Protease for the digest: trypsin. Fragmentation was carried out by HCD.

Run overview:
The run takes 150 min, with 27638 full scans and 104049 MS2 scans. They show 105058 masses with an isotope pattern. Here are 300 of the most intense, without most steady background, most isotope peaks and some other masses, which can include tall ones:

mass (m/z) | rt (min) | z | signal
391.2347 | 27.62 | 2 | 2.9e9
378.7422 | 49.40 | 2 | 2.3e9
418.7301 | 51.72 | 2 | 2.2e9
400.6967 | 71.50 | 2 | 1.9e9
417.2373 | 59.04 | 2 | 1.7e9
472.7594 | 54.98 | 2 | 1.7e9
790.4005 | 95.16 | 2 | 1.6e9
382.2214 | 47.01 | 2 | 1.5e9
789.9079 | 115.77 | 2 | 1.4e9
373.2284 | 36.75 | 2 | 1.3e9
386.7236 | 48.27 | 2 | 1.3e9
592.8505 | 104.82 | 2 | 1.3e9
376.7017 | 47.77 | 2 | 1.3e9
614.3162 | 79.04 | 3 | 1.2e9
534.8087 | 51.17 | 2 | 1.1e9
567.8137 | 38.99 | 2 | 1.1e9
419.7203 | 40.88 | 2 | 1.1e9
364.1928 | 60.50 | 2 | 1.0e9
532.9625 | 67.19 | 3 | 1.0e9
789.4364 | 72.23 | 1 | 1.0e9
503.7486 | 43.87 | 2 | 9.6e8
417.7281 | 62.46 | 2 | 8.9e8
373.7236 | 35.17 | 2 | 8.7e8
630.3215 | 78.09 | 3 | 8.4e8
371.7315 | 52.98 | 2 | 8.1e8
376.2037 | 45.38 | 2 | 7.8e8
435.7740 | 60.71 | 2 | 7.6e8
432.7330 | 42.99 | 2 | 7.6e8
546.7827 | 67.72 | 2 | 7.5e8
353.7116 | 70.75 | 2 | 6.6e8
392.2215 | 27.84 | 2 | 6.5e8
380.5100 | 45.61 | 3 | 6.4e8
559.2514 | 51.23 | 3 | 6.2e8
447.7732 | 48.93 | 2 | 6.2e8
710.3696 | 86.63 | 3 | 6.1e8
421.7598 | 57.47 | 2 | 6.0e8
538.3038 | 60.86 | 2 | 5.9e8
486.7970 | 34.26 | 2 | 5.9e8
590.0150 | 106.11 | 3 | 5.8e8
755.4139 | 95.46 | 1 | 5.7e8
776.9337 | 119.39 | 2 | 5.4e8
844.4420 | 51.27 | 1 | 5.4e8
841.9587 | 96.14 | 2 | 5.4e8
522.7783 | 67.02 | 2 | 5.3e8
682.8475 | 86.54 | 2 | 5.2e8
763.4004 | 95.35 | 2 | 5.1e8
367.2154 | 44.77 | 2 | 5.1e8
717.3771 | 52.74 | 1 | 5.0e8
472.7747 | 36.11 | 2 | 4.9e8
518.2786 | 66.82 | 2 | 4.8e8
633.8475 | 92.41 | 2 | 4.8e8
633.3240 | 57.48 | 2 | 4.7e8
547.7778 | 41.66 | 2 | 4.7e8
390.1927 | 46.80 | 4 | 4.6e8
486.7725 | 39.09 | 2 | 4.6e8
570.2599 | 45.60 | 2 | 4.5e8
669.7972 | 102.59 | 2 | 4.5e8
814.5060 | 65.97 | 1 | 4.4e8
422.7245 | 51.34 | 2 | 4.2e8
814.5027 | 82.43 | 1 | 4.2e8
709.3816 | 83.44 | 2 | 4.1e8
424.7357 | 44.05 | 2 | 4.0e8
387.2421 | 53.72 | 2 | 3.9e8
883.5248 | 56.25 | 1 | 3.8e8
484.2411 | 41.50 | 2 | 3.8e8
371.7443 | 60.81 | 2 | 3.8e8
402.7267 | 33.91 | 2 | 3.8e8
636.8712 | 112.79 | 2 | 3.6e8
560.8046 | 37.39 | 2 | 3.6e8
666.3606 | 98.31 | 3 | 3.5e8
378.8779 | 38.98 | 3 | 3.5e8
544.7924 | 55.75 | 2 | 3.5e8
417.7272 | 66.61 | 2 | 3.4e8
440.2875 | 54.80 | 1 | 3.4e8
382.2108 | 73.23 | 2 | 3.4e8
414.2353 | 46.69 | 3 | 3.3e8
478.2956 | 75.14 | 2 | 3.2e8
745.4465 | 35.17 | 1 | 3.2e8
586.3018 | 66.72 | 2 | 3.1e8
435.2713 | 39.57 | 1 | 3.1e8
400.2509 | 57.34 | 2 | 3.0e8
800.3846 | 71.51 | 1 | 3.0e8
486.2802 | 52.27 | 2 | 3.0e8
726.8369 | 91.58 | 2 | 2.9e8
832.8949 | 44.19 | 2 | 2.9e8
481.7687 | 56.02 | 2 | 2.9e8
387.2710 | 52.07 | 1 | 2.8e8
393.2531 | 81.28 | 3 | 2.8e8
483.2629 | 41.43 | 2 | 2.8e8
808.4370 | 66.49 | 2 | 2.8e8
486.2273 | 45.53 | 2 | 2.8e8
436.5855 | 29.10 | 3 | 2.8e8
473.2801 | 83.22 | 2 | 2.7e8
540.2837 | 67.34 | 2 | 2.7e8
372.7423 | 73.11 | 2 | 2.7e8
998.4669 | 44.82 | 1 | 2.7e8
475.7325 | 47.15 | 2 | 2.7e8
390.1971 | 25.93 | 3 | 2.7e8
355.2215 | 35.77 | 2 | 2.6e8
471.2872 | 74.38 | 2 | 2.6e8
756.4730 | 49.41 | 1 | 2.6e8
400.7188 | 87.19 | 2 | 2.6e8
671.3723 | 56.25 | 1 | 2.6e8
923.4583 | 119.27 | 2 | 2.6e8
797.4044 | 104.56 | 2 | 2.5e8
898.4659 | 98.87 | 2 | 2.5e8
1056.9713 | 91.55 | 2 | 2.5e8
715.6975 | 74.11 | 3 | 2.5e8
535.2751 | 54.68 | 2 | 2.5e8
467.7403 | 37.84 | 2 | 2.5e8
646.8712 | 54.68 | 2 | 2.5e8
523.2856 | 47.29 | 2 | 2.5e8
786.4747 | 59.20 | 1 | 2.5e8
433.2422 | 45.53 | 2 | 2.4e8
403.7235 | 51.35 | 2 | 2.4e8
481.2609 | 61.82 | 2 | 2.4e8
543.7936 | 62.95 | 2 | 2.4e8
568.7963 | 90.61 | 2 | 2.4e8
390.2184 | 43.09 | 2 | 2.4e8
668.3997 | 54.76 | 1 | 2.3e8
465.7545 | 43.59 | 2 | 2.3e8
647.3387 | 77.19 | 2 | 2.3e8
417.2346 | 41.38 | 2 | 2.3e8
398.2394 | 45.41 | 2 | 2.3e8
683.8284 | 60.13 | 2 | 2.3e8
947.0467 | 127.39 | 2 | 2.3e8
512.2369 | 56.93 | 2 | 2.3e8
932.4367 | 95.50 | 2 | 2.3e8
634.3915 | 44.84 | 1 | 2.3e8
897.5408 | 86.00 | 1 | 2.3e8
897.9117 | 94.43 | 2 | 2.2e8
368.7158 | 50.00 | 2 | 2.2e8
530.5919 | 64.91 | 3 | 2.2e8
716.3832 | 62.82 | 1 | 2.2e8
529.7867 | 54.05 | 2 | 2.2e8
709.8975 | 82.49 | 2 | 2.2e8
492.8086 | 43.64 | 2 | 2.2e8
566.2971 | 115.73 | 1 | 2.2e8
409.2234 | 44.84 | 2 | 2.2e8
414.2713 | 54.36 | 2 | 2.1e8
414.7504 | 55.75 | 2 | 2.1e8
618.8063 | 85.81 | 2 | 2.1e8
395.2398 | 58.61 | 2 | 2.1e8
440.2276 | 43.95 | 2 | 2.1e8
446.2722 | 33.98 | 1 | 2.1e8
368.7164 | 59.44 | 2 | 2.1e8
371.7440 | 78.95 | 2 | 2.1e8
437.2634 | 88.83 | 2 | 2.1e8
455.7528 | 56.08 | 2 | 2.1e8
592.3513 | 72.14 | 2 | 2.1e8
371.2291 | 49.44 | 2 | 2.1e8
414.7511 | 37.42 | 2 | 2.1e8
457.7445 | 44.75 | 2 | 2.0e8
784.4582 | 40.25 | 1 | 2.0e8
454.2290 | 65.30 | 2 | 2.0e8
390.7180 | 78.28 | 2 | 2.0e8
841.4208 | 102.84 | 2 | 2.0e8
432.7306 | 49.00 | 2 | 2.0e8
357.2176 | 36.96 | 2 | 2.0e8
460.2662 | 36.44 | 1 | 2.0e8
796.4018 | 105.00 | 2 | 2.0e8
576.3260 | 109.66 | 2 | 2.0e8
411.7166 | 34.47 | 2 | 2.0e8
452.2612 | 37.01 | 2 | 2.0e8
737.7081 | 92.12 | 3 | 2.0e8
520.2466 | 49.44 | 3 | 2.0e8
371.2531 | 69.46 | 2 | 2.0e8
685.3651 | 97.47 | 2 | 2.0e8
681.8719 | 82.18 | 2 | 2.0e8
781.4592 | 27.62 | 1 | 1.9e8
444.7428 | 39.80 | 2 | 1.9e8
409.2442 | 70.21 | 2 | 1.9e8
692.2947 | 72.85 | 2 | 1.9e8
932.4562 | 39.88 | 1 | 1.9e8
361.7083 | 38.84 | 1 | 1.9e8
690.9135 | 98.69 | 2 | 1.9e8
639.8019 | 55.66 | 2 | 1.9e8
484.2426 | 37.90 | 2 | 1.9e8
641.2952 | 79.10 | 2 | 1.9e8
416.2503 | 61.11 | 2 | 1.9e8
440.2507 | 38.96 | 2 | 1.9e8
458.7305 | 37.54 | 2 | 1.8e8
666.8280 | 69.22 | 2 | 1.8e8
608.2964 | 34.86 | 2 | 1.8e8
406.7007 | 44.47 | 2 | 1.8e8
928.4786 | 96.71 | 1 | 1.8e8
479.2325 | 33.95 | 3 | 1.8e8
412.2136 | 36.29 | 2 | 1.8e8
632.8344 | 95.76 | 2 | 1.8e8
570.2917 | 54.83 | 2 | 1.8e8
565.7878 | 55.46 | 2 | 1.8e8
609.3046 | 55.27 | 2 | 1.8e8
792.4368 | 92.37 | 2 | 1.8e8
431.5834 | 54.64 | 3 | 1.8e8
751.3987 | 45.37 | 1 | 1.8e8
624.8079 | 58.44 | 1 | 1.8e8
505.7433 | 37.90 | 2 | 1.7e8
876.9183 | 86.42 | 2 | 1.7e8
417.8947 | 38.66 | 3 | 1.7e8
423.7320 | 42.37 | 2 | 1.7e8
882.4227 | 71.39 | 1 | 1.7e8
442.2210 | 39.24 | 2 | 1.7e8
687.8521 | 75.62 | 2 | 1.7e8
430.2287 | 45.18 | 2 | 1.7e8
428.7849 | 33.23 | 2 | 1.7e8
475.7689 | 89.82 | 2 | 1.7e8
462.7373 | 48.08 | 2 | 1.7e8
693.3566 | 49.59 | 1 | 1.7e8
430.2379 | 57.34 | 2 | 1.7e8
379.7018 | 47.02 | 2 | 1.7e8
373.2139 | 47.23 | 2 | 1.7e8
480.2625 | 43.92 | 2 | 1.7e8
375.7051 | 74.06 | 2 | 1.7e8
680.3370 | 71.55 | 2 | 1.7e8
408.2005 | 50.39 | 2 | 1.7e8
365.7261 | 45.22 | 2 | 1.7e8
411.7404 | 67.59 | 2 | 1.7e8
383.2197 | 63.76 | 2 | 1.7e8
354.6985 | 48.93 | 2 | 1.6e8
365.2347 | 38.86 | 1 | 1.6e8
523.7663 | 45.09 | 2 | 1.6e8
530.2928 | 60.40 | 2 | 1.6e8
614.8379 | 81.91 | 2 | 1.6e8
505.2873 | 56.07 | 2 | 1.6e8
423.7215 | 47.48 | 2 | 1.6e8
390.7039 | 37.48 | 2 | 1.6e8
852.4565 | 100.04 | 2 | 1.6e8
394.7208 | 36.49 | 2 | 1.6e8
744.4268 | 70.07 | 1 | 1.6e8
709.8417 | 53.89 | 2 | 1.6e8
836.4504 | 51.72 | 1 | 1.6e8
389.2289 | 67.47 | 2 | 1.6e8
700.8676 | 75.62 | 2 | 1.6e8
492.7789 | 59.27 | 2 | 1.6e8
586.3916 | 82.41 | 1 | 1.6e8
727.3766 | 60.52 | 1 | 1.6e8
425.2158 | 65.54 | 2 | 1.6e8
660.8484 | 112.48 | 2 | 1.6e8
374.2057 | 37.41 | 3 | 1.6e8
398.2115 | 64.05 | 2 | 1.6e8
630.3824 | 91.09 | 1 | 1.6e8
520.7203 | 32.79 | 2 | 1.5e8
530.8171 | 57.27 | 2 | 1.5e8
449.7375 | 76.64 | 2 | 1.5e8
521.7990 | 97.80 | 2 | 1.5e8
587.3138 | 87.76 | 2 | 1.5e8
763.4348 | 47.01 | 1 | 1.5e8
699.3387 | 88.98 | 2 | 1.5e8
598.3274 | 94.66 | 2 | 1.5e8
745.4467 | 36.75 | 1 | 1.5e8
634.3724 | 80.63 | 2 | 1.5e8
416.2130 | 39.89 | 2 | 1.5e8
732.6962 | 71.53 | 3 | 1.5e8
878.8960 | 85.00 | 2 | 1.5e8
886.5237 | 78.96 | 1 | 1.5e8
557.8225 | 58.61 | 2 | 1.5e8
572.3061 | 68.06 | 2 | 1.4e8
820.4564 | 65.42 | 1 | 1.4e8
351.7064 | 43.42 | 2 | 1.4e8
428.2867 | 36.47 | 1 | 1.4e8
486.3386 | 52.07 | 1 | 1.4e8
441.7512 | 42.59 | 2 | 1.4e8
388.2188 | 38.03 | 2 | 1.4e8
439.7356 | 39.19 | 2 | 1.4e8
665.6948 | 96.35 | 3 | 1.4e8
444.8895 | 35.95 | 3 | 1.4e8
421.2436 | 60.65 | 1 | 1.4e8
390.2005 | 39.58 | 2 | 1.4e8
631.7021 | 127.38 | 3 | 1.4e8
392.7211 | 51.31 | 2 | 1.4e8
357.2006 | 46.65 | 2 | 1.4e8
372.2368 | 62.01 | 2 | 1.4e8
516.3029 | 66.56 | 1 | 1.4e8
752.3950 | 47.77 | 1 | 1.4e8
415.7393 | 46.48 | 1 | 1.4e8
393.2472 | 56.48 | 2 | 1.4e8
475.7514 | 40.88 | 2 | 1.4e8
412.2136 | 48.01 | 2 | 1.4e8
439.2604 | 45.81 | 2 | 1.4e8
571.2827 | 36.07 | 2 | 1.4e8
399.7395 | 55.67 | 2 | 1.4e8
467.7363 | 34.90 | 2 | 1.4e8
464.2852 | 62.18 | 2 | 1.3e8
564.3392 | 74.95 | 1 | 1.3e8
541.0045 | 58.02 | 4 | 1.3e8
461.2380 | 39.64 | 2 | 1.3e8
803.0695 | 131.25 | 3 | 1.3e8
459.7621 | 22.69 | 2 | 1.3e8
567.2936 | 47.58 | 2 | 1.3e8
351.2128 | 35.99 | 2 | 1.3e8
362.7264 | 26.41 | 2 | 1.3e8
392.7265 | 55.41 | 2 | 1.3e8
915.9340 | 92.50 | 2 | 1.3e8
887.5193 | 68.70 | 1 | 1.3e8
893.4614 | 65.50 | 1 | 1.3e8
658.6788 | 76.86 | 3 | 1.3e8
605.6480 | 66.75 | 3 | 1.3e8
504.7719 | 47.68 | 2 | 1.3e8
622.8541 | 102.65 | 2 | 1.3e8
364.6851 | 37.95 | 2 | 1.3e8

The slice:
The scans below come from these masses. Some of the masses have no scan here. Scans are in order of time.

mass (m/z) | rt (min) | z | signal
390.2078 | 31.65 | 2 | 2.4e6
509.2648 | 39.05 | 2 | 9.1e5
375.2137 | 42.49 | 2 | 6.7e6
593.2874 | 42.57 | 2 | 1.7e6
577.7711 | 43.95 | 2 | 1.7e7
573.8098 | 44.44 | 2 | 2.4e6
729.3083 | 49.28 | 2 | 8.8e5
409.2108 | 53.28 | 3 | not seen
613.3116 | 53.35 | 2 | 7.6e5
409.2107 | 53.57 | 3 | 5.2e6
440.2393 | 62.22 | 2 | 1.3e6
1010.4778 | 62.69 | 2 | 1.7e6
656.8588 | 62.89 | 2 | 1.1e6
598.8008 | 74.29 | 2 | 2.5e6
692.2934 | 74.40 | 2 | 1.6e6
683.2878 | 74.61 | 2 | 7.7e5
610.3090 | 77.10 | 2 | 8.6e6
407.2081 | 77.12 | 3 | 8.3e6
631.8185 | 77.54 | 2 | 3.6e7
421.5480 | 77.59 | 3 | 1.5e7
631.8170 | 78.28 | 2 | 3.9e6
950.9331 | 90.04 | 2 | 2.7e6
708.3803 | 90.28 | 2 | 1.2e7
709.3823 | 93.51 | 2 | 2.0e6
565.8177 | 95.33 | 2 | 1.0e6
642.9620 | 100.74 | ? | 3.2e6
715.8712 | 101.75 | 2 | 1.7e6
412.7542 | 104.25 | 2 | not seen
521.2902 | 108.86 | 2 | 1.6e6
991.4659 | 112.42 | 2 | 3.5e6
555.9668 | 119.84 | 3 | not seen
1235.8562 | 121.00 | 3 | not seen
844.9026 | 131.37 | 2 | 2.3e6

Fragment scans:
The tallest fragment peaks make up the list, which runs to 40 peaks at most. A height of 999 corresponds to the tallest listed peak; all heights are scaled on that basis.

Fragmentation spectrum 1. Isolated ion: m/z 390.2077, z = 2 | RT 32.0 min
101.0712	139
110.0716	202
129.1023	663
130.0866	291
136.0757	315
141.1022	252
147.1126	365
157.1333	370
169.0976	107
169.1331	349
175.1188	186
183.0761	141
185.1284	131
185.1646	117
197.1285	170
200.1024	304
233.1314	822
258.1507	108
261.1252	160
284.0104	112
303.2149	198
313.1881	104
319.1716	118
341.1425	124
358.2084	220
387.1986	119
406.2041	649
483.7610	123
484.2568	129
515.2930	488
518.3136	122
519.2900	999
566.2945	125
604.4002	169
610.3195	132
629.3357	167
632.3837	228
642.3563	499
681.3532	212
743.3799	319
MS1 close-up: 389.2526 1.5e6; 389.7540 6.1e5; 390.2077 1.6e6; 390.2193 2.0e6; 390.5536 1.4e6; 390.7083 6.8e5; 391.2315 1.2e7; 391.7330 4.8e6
Hits:
1. M(+15.99)IISGSR [80%]
2. M(+15.99)LISGSR [15%]
Leucine and isoleucine cannot be told apart here.
Matched peaks (best match): y5 519.2900, a2 233.1314, y4 406.2041, y6 632.3837, precursor-CH4SO++ 358.2084, y1 175.1188, b2-CH4SO 197.1285, b2 261.1252, y3 319.1716

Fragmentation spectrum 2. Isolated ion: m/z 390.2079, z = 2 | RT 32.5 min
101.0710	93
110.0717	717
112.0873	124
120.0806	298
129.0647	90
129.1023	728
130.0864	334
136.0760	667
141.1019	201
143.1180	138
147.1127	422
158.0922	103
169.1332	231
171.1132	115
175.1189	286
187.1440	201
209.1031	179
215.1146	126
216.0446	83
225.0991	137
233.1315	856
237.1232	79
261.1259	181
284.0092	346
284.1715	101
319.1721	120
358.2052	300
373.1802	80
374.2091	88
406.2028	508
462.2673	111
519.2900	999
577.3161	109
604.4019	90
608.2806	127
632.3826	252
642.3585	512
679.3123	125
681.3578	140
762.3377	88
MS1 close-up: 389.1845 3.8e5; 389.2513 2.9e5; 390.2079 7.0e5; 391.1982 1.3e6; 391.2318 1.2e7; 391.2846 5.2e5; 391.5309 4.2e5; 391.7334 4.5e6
Hits:
1. M(+15.99)IISGSR [80%]
2. M(+15.99)LISGSR [15%]
Leucine and isoleucine cannot be told apart here.
Matched peaks (best match): y5 519.2900, a2 233.1315, y4 406.2028, precursor-CH4SO++ 358.2052, y1 175.1189, y6 632.3826, b2 261.1259, imm R-NH3 112.0873, y3 319.1721, y1-NH3 158.0922, b3 374.2091

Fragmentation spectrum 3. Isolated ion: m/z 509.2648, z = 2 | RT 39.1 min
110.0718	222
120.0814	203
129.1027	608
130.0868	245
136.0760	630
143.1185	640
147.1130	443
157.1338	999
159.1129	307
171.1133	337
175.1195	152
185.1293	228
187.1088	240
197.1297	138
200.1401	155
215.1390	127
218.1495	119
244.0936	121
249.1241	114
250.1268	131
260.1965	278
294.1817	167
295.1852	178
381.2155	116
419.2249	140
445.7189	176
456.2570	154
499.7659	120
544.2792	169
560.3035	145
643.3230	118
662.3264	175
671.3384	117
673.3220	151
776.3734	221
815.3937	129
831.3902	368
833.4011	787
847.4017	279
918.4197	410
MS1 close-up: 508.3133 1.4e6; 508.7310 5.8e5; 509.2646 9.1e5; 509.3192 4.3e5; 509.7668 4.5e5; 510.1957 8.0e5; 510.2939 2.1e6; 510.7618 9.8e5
Hits:
1. ALGSEGQDIK [99%]
Matched peaks: a2 157.1338, y8 833.4011, y1-H2O 129.1027, y1 147.1130, y2 260.1965, y1-NH3 130.0868, b2 185.1293, y7 776.3734, y5 560.3035, y8-H2O 815.3937, y6-H2O 671.3384
Likely also present: VSSAEYYAK (2+, m/z 509.25): b2 187.1088, y2 218.1495, y3 381.2155, y4 544.2792, y5 673.3220, y7 831.3902, y8 918.4197

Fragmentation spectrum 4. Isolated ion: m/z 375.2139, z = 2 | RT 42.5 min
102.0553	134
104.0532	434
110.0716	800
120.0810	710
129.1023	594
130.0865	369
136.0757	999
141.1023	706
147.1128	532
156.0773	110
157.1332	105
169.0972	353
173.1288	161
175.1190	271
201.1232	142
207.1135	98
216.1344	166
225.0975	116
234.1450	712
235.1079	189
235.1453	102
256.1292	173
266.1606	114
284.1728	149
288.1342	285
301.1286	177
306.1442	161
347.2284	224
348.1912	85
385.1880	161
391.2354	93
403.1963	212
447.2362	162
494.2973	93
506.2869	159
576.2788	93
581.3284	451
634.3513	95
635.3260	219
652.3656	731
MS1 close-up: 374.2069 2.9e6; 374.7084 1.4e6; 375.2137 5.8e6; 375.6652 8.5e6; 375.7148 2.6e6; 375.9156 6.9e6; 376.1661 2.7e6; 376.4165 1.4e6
Hits:
1. PASFISK [99%]
Matched peaks: y6 652.3656, y2 234.1450, imm F 120.0810, a2 141.1023, y1-H2O 129.1023, y1 147.1128, y5 581.3284, y1-NH3 130.0865, b2 169.0972, internal ASF-H2O 288.1342, y3 347.2284, b4 403.1963, internal SF 235.1079, b3 256.1292, y2-H2O 216.1344, b4-H2O 385.1880, internal ASF 306.1442, internal IS-CO 173.1288, internal IS 201.1232, internal SF-CO 207.1135, y6-H2O 634.3513, y4 494.2973, internal SFI 348.1912

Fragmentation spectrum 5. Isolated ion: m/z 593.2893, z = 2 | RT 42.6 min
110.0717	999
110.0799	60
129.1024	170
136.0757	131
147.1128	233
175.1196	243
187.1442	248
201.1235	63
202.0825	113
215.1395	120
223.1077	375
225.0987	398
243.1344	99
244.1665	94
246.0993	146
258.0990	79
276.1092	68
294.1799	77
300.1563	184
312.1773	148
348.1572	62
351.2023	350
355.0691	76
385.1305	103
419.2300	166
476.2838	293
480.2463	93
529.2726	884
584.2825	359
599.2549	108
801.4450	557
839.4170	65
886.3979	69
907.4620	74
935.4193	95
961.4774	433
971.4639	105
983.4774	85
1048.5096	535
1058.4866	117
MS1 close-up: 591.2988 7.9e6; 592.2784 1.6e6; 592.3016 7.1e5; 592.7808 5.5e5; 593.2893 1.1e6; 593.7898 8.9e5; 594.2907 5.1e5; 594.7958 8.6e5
Hits:
1. HSC(+57.02)PIDTSIR [99%]
Matched peaks: imm H 110.0717, y7 801.4450, y9 1048.5096, y8 961.4774, b2 225.0987, precursor-H2O++ 584.2825, y4 476.2838, y1 175.1196, b3 385.1305, internal SI 201.1235

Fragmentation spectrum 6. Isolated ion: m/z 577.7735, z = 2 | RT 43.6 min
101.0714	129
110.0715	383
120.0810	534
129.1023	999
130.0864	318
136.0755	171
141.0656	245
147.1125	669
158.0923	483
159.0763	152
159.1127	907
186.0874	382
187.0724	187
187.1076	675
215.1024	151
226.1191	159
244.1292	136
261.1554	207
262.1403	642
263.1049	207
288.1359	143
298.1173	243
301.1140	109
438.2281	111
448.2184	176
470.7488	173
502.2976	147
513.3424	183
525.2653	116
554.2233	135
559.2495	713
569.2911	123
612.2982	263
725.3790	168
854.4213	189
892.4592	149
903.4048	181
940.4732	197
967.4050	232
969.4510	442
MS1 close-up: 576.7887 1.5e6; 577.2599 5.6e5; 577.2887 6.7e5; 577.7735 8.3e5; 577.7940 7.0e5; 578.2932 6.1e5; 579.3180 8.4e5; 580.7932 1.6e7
Hits:
1. NADELSSYQK [99%]
Matched peaks: y1-H2O 129.1023, y1 147.1125, a2 158.0923, y8 969.4510, b2 186.0874, y1-NH3 130.0864, y5 612.2982, y7 854.4213, imm Y 136.0755, y6 725.3790, imm Q 101.0714, y4 525.2653, b3 301.1140

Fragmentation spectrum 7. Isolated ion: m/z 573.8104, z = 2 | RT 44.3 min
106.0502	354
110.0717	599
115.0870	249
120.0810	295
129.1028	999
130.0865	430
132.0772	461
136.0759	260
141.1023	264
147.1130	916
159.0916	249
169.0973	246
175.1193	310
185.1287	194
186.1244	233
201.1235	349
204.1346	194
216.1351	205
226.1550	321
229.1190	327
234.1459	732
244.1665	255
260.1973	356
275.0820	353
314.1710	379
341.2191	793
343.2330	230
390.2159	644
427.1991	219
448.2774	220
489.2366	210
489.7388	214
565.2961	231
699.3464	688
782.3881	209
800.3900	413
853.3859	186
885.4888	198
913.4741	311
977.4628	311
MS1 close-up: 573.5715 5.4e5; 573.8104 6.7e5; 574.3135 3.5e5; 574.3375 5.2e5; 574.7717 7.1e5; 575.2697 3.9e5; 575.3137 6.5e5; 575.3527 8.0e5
Hits:
1. RNDVVDTLSK [90%]
Matched peaks: y1-H2O 129.1028, y1 147.1130, y2 234.1459, b6 699.3464, y1-NH3 130.0865, b7 800.3900, internal DVV 314.1710, b8 913.4741, precursor-NH3++ 565.2961, y4 448.2774, b7-H2O 782.3881, y2-H2O 216.1351

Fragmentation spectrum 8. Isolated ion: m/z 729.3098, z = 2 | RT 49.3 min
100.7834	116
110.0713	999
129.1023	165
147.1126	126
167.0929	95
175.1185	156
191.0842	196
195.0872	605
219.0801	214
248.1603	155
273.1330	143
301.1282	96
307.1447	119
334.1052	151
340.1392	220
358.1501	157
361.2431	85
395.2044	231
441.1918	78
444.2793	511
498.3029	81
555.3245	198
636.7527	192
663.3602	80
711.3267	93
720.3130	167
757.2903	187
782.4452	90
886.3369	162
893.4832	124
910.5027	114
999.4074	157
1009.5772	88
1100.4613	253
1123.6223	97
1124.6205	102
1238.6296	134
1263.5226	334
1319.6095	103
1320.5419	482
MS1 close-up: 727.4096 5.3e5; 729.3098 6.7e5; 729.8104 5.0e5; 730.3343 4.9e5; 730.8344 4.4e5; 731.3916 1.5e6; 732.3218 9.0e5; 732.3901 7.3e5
Hits:
1. HGYTIESC(+57.02)DYGR [99%]
Matched peaks: imm H 110.0713, b2 195.0872, y11 1320.5419, y10 1263.5226, y9 1100.4613, y3 395.2044, b3-H2O 340.1392, y6 757.2903, precursor-H2O++ 720.3130, y7 886.3369, y8 999.4074, b3 358.1501, y1 175.1185, a2 167.0929, b4-H2O 441.1918

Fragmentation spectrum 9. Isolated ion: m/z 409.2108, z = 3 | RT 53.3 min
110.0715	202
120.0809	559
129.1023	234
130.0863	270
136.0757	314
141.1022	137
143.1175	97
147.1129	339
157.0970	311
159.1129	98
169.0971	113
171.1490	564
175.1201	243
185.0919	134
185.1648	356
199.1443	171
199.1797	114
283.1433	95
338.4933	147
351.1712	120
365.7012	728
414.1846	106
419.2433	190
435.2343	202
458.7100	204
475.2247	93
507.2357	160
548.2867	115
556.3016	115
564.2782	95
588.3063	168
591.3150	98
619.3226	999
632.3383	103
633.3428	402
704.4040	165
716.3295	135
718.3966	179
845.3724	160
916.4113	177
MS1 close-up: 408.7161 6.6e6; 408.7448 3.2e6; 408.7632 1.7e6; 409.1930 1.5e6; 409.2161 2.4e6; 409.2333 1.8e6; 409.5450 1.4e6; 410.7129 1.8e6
Hits:
1. LVPAEC(+57.02)HLMR [99%]
Matched peaks: a2 185.1648, y1 175.1201, y7++ 458.7100, imm H 110.0715, y3 419.2433, y7 916.4113, y6 845.3724, y8++ 507.2357, y8+++ 338.4933, y5 716.3295, y4 556.3016, y6-H2O++ 414.1846

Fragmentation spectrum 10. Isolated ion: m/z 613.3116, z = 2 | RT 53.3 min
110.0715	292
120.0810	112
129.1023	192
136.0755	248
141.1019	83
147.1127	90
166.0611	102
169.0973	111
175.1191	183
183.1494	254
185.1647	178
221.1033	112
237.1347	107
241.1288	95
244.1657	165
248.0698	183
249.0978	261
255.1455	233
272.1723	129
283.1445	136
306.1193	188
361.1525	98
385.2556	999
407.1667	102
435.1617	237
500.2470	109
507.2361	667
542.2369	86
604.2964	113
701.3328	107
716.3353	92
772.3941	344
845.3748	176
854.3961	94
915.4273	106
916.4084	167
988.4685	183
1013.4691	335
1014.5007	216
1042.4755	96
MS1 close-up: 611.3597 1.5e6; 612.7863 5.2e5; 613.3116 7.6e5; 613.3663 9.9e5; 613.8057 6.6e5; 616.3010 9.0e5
Same neutral mass as scan 9, in a different charge state and at about the same time. The peaks in common include scan 9's y1, y5, y6, y7 and y8++.
Hits:
1. LVPAEC(+57.02)HLMR [99%]
Matched peaks: y8++ 507.2361, y8 1013.4691, imm H 110.0715, y1 175.1191, a2 185.1647, y6 845.3748, y7 916.4084, y5 716.3353

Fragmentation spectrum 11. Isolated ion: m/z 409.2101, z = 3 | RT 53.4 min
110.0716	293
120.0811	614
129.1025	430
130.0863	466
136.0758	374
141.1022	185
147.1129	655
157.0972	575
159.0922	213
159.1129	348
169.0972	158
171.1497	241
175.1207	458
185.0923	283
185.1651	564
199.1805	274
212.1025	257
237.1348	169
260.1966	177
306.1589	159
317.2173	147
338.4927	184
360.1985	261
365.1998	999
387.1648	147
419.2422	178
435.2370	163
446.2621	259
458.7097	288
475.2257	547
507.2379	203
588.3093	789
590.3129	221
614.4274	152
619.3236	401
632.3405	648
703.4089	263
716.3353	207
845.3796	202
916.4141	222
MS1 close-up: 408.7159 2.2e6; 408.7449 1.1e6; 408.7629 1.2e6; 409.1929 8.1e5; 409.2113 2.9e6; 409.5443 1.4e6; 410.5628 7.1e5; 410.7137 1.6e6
The same neutral mass as scan 10, at another charge and at about the same time. Recurring here: that scan's y1, y5, y6, y7 and y8++.
Hits:
1. LVPAEC(+57.02)HLMR [99%]
Matched peaks: a2 185.1651, y1 175.1207, imm H 110.0716, y7++ 458.7097, y7 916.4141, y5 716.3353, y8++ 507.2379, y6 845.3796, y8+++ 338.4927, y3 419.2422, y2 306.1589

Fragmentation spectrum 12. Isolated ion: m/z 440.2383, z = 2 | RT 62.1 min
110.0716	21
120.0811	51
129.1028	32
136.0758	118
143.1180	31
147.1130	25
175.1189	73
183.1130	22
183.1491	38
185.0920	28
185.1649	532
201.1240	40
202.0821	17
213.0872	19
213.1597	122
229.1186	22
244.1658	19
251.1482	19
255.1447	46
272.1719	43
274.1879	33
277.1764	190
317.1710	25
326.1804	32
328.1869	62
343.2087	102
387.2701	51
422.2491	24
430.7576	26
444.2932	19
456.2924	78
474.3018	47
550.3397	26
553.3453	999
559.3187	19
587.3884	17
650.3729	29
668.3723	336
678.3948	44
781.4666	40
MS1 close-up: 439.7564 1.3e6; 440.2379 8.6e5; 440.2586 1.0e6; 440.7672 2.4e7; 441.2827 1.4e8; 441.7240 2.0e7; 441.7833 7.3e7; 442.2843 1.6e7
Hits:
1. SNGFSLVR [80%]
Matched peaks: y4-H2O 456.2924, y1 175.1189, y3 387.2701, imm F 120.0811, y4 474.3018, y6 678.3948, y2 274.1879, b2 202.0821

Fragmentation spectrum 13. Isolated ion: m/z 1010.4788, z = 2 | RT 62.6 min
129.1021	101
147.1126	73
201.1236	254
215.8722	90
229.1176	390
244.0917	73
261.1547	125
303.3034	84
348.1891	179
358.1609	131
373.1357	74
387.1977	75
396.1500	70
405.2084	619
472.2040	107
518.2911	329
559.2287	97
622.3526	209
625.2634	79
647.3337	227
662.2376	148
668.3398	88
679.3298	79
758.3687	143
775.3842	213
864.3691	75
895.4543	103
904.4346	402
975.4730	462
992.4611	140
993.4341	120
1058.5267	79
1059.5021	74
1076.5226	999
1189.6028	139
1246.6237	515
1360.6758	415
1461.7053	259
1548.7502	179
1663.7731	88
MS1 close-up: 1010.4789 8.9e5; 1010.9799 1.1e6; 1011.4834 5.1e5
Hits:
1. VEENSTNGLTAEQELGSNK [99%]
Matched peaks: y10 1076.5226, y4 405.2084, y12 1246.6237, y9 975.4730, y13 1360.6758, y8 904.4346, b2 229.1176, y5 518.2911, y14 1461.7053, a2 201.1236, y6 647.3337, y7 775.3842, y3 348.1891, y15 1548.7502, y7-NH3 758.3687, y11 1189.6028, b3 358.1609, y2 261.1547, b4 472.2040, y1-H2O 129.1021, b5 559.2287, y4-H2O 387.1977, internal EEN 373.1357, y10-NH3 1059.5021, y1 147.1126, internal EN 244.0917

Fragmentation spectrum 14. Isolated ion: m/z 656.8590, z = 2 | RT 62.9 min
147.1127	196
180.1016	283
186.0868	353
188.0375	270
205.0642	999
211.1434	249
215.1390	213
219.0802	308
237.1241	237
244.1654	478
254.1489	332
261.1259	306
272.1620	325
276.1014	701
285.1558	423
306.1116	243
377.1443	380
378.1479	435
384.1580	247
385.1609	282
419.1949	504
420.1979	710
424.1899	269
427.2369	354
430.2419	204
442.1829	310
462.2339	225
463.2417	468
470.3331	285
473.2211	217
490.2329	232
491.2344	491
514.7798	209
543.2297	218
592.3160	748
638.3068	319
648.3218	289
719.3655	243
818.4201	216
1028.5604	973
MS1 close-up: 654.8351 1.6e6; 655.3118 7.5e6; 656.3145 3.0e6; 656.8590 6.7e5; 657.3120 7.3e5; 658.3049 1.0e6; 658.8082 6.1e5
Hits:
1. NAVPLVAPTSSEK [99%]
Matched peaks: y10 1028.5604, b3 285.1558, b2 186.0868, y6 648.3218, y7 719.3655, y8 818.4201, y10++ 514.7798, y1 147.1127

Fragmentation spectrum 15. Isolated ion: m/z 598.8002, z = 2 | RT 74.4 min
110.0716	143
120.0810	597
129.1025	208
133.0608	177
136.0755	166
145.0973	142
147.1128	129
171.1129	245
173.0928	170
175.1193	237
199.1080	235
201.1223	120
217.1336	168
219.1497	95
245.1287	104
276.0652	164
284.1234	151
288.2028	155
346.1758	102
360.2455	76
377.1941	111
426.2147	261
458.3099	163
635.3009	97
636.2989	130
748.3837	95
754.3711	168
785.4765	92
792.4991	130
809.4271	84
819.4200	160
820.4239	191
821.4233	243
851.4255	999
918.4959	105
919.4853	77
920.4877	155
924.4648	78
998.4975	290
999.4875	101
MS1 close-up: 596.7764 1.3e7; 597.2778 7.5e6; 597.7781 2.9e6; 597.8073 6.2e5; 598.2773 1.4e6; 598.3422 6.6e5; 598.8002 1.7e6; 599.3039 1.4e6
Hits:
1. TPFPSSEIYR [70%]
Matched peaks: y7 851.4255, imm F 120.0810, y8 998.4975, y7++ 426.2147, a2 171.1129, y1 175.1193, b2 199.1080, internal PF-CO 217.1336, y6 754.3711, imm Y 136.0755, internal PF 245.1287, b3 346.1758

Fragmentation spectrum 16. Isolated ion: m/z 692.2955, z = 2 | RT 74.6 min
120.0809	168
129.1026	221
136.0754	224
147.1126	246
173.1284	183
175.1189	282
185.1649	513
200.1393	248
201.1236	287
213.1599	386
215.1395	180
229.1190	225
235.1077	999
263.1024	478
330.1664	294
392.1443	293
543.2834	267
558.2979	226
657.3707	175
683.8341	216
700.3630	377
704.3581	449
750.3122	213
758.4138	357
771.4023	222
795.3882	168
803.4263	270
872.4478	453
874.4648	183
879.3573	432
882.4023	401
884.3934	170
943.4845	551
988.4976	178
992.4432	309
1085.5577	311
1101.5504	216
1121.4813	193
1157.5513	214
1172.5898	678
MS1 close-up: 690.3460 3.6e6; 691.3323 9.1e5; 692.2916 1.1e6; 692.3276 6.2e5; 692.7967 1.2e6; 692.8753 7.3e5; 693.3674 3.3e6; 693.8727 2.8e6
Hits:
1. DFELEETDEEK [99%]
Matched peaks: a2 235.1077, b2 263.1024, y7 879.3573, y8 992.4432, b3 392.1443, y1 147.1126, y1-H2O 129.1026, y6 750.3122, y9 1121.4813, imm F 120.0809

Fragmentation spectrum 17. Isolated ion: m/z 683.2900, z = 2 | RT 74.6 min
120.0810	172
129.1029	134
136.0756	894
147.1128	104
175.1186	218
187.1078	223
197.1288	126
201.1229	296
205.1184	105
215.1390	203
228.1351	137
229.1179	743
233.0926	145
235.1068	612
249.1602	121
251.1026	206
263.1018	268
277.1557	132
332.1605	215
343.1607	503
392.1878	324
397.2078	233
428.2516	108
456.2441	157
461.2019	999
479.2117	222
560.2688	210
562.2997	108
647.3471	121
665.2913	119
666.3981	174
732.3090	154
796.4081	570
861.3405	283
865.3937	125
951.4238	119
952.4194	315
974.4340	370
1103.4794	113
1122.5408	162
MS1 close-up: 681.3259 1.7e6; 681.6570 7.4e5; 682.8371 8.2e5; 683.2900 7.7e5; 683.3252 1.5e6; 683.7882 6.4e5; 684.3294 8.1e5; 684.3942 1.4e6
Hits:
1. DFELEETD(-18.01)EEK [30%]
2. DFELEE(-18.01)TDEEK [15%]
3. DFELEETDEE(-18.01)K [15%]
4. DFELEETDE(-18.01)EK [15%]
The doubt is over which residue is modified.
Matched peaks (best match): a2 235.1068, y8 974.4340, y7 861.3405, b2 263.1018, y8-NH3++ 479.2117, imm F 120.0810, y6 732.3090, y1-H2O 129.1029, y9 1103.4794, y1 147.1128

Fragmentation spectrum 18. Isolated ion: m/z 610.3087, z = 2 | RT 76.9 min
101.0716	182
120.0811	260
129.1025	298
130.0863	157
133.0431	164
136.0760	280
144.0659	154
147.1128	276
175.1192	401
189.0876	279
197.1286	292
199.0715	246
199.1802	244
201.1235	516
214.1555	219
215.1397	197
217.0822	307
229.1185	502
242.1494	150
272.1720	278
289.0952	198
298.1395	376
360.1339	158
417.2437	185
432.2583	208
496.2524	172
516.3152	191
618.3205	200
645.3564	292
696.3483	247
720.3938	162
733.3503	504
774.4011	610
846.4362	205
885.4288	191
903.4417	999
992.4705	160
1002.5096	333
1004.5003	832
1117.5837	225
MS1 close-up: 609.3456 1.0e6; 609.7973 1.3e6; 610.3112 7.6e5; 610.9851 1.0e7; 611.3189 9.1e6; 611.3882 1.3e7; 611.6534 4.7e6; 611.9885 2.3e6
Hits:
1. LDAFDHVFQK [60%]
Matched peaks: y7-NH3 903.4417, a2 201.1235, b2 229.1185, y1-H2O 129.1025, y1 147.1128, imm F 120.0811, imm Q 101.0716, y8++ 496.2524, y1-NH3 130.0863
Likely also present: DTVEEEVLER (2+, m/z 609.79): y1 175.1192, b2 217.0822, y3 417.2437, y4 516.3152, y5 645.3564, y6 774.4011, y8 1002.5096

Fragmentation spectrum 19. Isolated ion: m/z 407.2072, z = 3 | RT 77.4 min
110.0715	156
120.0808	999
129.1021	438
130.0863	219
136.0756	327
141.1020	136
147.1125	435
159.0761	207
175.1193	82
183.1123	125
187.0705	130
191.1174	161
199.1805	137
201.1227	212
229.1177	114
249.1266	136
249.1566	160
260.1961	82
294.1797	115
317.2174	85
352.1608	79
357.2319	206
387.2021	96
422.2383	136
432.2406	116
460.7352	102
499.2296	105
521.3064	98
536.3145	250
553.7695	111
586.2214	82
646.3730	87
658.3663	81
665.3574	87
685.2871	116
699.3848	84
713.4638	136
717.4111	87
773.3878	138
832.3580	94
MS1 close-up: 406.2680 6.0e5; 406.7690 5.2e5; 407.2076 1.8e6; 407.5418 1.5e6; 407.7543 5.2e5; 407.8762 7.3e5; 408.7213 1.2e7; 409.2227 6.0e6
Hits:
1. LDAFDHVFQK [99%]
Matched peaks: imm F 120.0808, y1-H2O 129.1021, y1 147.1125, y1-NH3 130.0863, a2 201.1227, internal DA-CO 159.0761, imm H 110.0715, y6 773.3878, y3 422.2383, internal DA 187.0705, b2 229.1177, y9++ 553.7695, internal FDHV 499.2296, y7++ 460.7352, y4 521.3064, y6++ 387.2021, y5 658.3663, internal DHV 352.1608

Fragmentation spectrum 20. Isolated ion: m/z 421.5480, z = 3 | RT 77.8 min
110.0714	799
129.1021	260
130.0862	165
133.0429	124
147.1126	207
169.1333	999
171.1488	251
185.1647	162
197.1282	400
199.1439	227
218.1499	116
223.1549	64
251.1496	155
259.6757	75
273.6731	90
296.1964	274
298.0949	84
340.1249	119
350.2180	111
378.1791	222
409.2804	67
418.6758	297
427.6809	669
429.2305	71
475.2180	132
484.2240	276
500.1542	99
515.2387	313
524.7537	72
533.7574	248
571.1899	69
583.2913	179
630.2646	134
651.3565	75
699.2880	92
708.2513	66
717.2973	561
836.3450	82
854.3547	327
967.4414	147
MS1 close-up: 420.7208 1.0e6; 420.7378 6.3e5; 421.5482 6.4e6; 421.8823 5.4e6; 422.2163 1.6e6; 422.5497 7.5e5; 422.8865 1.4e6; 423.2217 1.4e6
Hits:
1. PVVLHSDHC(+57.02)AK [99%]
Matched peaks: a2 169.1333, imm H 110.0714, y7++ 427.6809, y6 717.2973, b2 197.1282, y7 854.3547, y4 515.2387, y7-H2O++ 418.6758, y8++ 484.2240, b3 296.1964, y1-H2O 129.1021, internal VV-CO 171.1488, y9++ 533.7574, internal VV 199.1439, y3 378.1791, y1 147.1126, y10++ 583.2913, y1-NH3 130.0862, internal LH 251.1496, y8 967.4414, y5 630.2646, y8-H2O++ 475.2180, imm C(cam) 133.0429, internal HSD 340.1249, y2 218.1499, internal VLH 350.2180, internal SDHC(+57.02) 500.1542, y6-H2O 699.2880, b5++ 273.6731, internal HC(+57.02) 298.0949, y7-H2O 836.3450, y9-H2O++ 524.7537, b4 409.2804, internal LH-CO 223.1549

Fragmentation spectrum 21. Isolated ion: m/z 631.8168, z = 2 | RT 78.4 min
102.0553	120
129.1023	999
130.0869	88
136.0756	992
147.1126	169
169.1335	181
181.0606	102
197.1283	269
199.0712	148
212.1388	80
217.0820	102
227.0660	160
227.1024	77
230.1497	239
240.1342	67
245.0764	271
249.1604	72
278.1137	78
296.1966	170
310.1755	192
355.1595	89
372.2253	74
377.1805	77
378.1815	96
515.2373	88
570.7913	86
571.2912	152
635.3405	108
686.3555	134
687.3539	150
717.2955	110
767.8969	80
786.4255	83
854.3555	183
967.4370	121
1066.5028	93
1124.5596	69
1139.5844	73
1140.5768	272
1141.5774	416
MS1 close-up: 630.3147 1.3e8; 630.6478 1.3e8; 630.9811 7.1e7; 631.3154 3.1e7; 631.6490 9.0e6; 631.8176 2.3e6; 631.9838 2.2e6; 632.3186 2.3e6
Same neutral mass as scan 20, in a different charge state. The peaks in common include scan 20's b2, b3, y1, y3, y4, y6, y7 and y8.
Hits:
1. PVVLHSDHC(+57.02)AK [99%]
Matched peaks: y1-H2O 129.1023, b2 197.1283, y7 854.3555, a2 169.1335, b3 296.1966, y1 147.1126, y8 967.4370, y6 717.2955, y3 378.1815, y9 1066.5028, y1-NH3 130.0869, y4 515.2373

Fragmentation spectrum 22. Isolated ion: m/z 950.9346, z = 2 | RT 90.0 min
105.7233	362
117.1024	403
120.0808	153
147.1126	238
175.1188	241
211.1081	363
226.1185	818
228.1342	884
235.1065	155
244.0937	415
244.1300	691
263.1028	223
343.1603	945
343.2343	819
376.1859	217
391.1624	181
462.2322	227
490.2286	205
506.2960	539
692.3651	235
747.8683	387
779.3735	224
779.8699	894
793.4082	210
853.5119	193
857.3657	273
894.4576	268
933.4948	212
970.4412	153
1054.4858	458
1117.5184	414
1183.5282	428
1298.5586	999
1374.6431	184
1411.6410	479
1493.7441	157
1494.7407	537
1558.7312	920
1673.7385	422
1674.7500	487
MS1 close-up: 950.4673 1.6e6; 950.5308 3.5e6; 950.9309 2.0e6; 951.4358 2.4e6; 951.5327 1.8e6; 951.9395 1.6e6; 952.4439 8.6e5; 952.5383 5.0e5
Hits:
1. VQDFLDEC(+57.02)TTGEYPVK [99%]
Matched peaks: y11 1298.5586, b3 343.1603, b2 228.1342, y3 343.2343, y4 506.2960, y14 M+1 1674.7500, y12 1411.6410, y9 1054.4858, y10 1183.5282, y14 1673.7385, internal QD 244.0937, b2-NH3 211.1081, y8 894.4576, y1 147.1126, y6 692.3651, a4 462.2322, internal DF 263.1028, internal DFL 376.1859, y7 793.4082, b4 490.2286, internal QDF 391.1624, internal DF-CO 235.1065, imm F 120.0808

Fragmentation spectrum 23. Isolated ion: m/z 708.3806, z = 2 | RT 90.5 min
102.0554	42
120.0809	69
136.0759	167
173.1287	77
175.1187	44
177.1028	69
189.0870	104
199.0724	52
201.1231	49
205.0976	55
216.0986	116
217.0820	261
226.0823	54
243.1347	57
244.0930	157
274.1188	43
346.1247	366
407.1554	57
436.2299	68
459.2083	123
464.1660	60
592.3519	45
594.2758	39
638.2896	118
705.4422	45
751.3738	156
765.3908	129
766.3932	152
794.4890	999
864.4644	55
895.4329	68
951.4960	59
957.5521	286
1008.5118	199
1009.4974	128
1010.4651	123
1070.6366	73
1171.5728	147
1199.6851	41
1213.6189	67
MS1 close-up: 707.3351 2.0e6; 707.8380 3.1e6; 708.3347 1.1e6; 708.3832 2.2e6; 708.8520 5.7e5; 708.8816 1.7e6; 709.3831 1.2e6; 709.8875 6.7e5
Hits:
1. SEELYPGRPLAIA [90%]
Matched peaks: y8 794.4890, b3 346.1247, y9 957.5521, b2 217.0820, imm Y 136.0759, b4 459.2083, a2 189.0870, y10 1070.6366, b11 1213.6189, internal EL 243.1347, b2-H2O 199.0724, imm E 102.0554, y11 1199.6851

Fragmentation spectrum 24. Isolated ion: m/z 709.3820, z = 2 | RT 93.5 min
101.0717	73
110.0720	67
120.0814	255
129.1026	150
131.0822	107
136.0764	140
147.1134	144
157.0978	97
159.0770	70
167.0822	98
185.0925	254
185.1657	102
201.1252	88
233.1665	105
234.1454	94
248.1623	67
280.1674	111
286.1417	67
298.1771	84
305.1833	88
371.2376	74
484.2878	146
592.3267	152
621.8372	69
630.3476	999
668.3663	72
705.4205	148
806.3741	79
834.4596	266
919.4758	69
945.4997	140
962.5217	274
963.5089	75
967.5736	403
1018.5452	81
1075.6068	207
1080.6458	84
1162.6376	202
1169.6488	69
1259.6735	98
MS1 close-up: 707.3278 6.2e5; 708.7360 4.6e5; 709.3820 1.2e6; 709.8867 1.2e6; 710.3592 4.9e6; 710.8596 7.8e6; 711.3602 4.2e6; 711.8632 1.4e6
Hits:
1. SAPSLQELSSLASK [99%]
Matched peaks: y12++ 630.3476, y9 962.5217, y8 834.4596, internal PS 185.0925, y10 1075.6068, y11 1162.6376, y6 592.3267, y1-H2O 129.1026, y7 705.4205, y1 147.1134, y9-NH3 945.4997, internal PSL-H2O 280.1674, a2 131.0822, internal PS-H2O 167.0822, internal PS-CO 157.0978, y2 234.1454, internal SL 201.1252, y3 305.1833, internal PSL 298.1771, imm Q 101.0717, internal PSLQEL 668.3663, b2 159.0770, y12-NH3++ 621.8372

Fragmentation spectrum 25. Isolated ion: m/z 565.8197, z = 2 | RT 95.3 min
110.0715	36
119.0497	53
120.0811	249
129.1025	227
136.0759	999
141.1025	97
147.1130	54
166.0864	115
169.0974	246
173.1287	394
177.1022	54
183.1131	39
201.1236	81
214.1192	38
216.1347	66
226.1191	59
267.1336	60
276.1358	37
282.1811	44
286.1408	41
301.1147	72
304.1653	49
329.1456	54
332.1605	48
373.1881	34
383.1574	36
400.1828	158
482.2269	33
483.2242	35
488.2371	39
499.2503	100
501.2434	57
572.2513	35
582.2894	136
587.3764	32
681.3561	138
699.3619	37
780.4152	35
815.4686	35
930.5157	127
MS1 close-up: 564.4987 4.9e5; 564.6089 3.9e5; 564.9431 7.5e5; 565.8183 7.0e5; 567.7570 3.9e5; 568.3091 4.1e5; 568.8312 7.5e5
Hits:
1. SIDEVVELVK [55%]
Matched peaks: a2 173.1287, y1-H2O 129.1025, y8 930.5157, b2 201.1236, y1 147.1130, b2-H2O 183.1131, y5 587.3764

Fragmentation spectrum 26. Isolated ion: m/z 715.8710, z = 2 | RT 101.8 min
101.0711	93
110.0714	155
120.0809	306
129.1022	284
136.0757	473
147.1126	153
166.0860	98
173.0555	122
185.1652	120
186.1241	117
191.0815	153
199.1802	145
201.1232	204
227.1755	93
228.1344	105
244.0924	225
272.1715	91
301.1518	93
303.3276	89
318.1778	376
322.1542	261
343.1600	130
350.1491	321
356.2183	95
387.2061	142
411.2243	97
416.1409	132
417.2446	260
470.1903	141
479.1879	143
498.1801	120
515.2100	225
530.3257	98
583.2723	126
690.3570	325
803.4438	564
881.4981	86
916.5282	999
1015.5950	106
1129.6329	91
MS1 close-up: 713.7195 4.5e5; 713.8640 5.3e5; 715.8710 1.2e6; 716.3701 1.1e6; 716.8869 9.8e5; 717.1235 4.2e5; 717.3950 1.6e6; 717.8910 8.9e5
Hits:
1. GDENVILC(+57.02)IVGNK [99%]
Matched peaks: y8 916.5282, y7 803.4438, y3 318.1778, y6 690.3570, y1-H2O 129.1022, y4 417.2446, internal EN 244.0924, b5 515.2100, y1 147.1126, internal IL-CO 199.1802, internal ILC(+57.02) 387.2061, b4 416.1409, internal ENV 343.1600, b2 173.0555, b5-NH3 498.1801, y9 1015.5950, y5 530.3257, internal IL 227.1755, y3-NH3 301.1518, y10 1129.6329

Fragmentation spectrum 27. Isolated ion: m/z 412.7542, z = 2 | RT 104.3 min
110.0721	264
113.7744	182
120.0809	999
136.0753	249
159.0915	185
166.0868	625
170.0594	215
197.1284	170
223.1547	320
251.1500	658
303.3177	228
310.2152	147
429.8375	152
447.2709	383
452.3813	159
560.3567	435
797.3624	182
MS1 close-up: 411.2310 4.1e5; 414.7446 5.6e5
Hits:
1. HLPVLVF [98%]
Matched peaks: imm F 120.0809, b2 251.1500, y1 166.0868, b5 560.3567, b4 447.2709, a2 223.1547, imm H 110.0721, internal PV 197.1284, internal LPV 310.2152

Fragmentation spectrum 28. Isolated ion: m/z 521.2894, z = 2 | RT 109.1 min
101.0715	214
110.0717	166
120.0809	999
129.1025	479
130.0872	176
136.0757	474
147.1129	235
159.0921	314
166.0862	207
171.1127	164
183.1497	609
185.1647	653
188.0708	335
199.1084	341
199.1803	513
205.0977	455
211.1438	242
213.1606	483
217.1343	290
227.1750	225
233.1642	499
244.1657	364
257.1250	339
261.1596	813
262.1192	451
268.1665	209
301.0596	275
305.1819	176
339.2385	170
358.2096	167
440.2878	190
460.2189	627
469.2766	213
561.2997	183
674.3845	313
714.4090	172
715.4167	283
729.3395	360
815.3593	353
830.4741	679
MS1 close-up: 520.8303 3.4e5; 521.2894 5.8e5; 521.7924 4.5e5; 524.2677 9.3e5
Hits:
1. LVAGQIPTGW [99%]
Matched peaks: a2 185.1647, y4 460.2189, b2 213.1606, y1 205.0977, y2 262.1192, internal AGQ 257.1250, imm W 159.0921, imm Q 101.0715, b5 469.2766

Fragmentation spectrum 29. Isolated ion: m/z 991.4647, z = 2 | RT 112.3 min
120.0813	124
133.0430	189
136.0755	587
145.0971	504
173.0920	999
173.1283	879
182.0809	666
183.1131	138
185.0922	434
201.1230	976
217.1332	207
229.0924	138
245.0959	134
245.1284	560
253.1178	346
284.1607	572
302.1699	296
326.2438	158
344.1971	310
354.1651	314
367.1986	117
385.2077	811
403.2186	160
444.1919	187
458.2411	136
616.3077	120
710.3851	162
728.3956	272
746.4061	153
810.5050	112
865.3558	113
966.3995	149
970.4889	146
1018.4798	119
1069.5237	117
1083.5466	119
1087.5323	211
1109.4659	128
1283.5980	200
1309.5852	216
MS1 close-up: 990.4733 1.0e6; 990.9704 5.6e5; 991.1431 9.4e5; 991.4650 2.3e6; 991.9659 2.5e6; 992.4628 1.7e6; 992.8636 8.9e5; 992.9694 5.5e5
Hits:
1. TVTTPFVNGTSYC(+57.02)TVTAY [90%]
Matched peaks: internal TA 173.0920, b2 201.1230, a2 173.1283, b4-H2O 385.2077, y1 182.0809, imm Y 136.0755, b3-H2O 284.1607, internal PF 245.1284, internal TA-CO 145.0971, y2 253.1178, y3 354.1651, internal PFV 344.1971, b3 302.1699, b7-H2O 728.3956, b11-H2O 1087.5323, internal PF-CO 217.1332, imm C(cam) 133.0430, b4 403.2186, b7 746.4061, b2-H2O 183.1131, internal PFVN 458.2411, imm F 120.0813, internal PFVNGT 616.3077

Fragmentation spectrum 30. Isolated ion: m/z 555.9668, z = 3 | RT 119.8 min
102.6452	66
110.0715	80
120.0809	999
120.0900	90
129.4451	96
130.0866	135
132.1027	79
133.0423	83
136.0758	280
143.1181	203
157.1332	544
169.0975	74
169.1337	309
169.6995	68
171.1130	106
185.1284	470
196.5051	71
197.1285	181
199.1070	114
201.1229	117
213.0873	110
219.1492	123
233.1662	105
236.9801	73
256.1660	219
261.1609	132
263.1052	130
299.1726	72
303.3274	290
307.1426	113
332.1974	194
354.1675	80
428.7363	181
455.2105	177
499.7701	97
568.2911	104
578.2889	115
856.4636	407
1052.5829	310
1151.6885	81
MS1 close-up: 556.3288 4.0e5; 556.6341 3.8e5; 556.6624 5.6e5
Hits: none found

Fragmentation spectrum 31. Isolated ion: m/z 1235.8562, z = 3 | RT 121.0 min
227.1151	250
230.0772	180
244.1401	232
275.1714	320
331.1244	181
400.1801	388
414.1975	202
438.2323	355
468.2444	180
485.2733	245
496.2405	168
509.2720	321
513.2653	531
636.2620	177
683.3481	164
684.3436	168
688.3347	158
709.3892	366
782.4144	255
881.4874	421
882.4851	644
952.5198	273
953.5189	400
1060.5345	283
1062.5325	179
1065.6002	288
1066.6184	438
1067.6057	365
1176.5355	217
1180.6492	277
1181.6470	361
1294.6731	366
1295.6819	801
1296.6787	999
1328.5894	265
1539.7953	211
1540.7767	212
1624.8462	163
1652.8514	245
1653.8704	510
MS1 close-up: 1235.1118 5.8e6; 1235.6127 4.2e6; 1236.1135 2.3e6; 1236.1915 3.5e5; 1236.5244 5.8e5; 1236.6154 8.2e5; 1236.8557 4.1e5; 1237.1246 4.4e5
Hits:
1. AVDNIPVGPNFQDEEDEGEDLC(+57.02)N(+0.98)C(+57.02)EFSLAYGAK picked at isotope +2 [25%]
2. AVDNIPVGPN(+0.98)FQDEEDEGEDLC(+57.02)NC(+57.02)EFSLAYGAK picked at isotope +2 [20%]
3. AVDNIPVGPNFQDEEDEGEDLC(+57.02)NC(+57.02)EFSLAYGAK picked at isotope +3 [10%]
4. AVDNIPVGPNFQ(+0.98)DEEDEGEDLC(+57.02)NC(+57.02)EFSLAYGAK picked at isotope +2 [5%]
Deamidation and a 13C precursor both add about 1 Da.
Matched peaks (best match): b5 513.2653, b4 400.1801, b7 709.3892, y4 438.2323, y5 509.2720, y3 275.1714, a5 485.2733, b5-NH3 496.2405

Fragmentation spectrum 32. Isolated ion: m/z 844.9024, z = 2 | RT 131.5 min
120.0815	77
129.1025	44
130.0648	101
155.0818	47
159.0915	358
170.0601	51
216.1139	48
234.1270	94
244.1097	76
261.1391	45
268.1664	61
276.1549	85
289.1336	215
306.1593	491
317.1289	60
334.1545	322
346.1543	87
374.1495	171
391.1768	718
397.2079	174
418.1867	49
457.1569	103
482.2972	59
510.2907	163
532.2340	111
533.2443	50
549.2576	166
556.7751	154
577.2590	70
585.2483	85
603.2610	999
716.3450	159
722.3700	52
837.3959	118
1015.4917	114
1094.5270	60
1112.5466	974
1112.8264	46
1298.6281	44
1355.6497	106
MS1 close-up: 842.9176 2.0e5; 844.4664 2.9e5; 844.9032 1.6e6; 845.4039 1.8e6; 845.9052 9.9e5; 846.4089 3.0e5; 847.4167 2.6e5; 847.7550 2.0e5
Hits:
1. WFGWPGLEIPDDEK [99%]
Matched peaks: y5 603.2610, y10 1112.5466, b3 391.1768, a2 306.1593, imm W 159.0915, b2 334.1545, internal PGLE 397.2079, a4 549.2576, internal PGLEI 510.2907, y6 716.3450, y10++ 556.7751, y9 1015.4917, y12 1355.6497, internal PDDE 457.1569, y2 276.1549, y5-H2O 585.2483, imm F 120.0815, internal GW 244.1097, b4 577.2590, internal PGL 268.1664, y10-H2O 1094.5270, internal GW-CO 216.1139, internal PG 155.0818, b11 1298.6281, y1-H2O 129.1025

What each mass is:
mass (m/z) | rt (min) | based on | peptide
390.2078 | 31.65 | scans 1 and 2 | M(+15.99)IISGSR (I or L uncertain)
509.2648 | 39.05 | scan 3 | ALGSEGQDIK
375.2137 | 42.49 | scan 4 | PASFISK
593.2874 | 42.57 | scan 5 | HSC(+57.02)PIDTSIR
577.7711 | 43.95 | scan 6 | NADELSSYQK
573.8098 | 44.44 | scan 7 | RNDVVDTLSK
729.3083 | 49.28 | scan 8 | HGYTIESC(+57.02)DYGR
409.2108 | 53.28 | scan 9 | LVPAEC(+57.02)HLMR
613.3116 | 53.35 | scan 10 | LVPAEC(+57.02)HLMR
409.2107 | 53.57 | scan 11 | LVPAEC(+57.02)HLMR
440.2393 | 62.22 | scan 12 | SNGFSLVR (uncertain)
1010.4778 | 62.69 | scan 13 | VEENSTNGLTAEQELGSNK
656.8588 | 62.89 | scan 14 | NAVPLVAPTSSEK
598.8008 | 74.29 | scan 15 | TPFPSSEIYR (uncertain)
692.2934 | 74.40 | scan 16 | DFELEETDEEK
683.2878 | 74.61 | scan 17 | DFELEETD(-18.01)EEK (only a guess)
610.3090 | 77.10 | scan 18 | LDAFDHVFQK (uncertain)
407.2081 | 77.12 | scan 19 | LDAFDHVFQK
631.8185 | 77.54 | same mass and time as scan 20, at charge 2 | PVVLHSDHC(+57.02)AK
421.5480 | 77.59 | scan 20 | PVVLHSDHC(+57.02)AK
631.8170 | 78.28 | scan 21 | PVVLHSDHC(+57.02)AK
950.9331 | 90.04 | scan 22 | VQDFLDEC(+57.02)TTGEYPVK
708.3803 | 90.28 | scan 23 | SEELYPGRPLAIA
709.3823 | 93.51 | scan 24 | SAPSLQELSSLASK
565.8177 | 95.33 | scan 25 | SIDEVVELVK (uncertain)
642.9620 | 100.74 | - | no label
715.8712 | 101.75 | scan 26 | GDENVILC(+57.02)IVGNK
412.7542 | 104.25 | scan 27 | HLPVLVF
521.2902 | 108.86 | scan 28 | LVAGQIPTGW
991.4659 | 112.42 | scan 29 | TVTTPFVNGTSYC(+57.02)TVTAY
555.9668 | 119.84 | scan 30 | no label
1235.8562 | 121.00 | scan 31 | AVDNIPVGPNFQDEEDEGEDLC(+57.02)N(+0.98)C(+57.02)EFSLAYGAK picked at isotope +2 (only a guess)
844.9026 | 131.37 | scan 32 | WFGWPGLEIPDDEK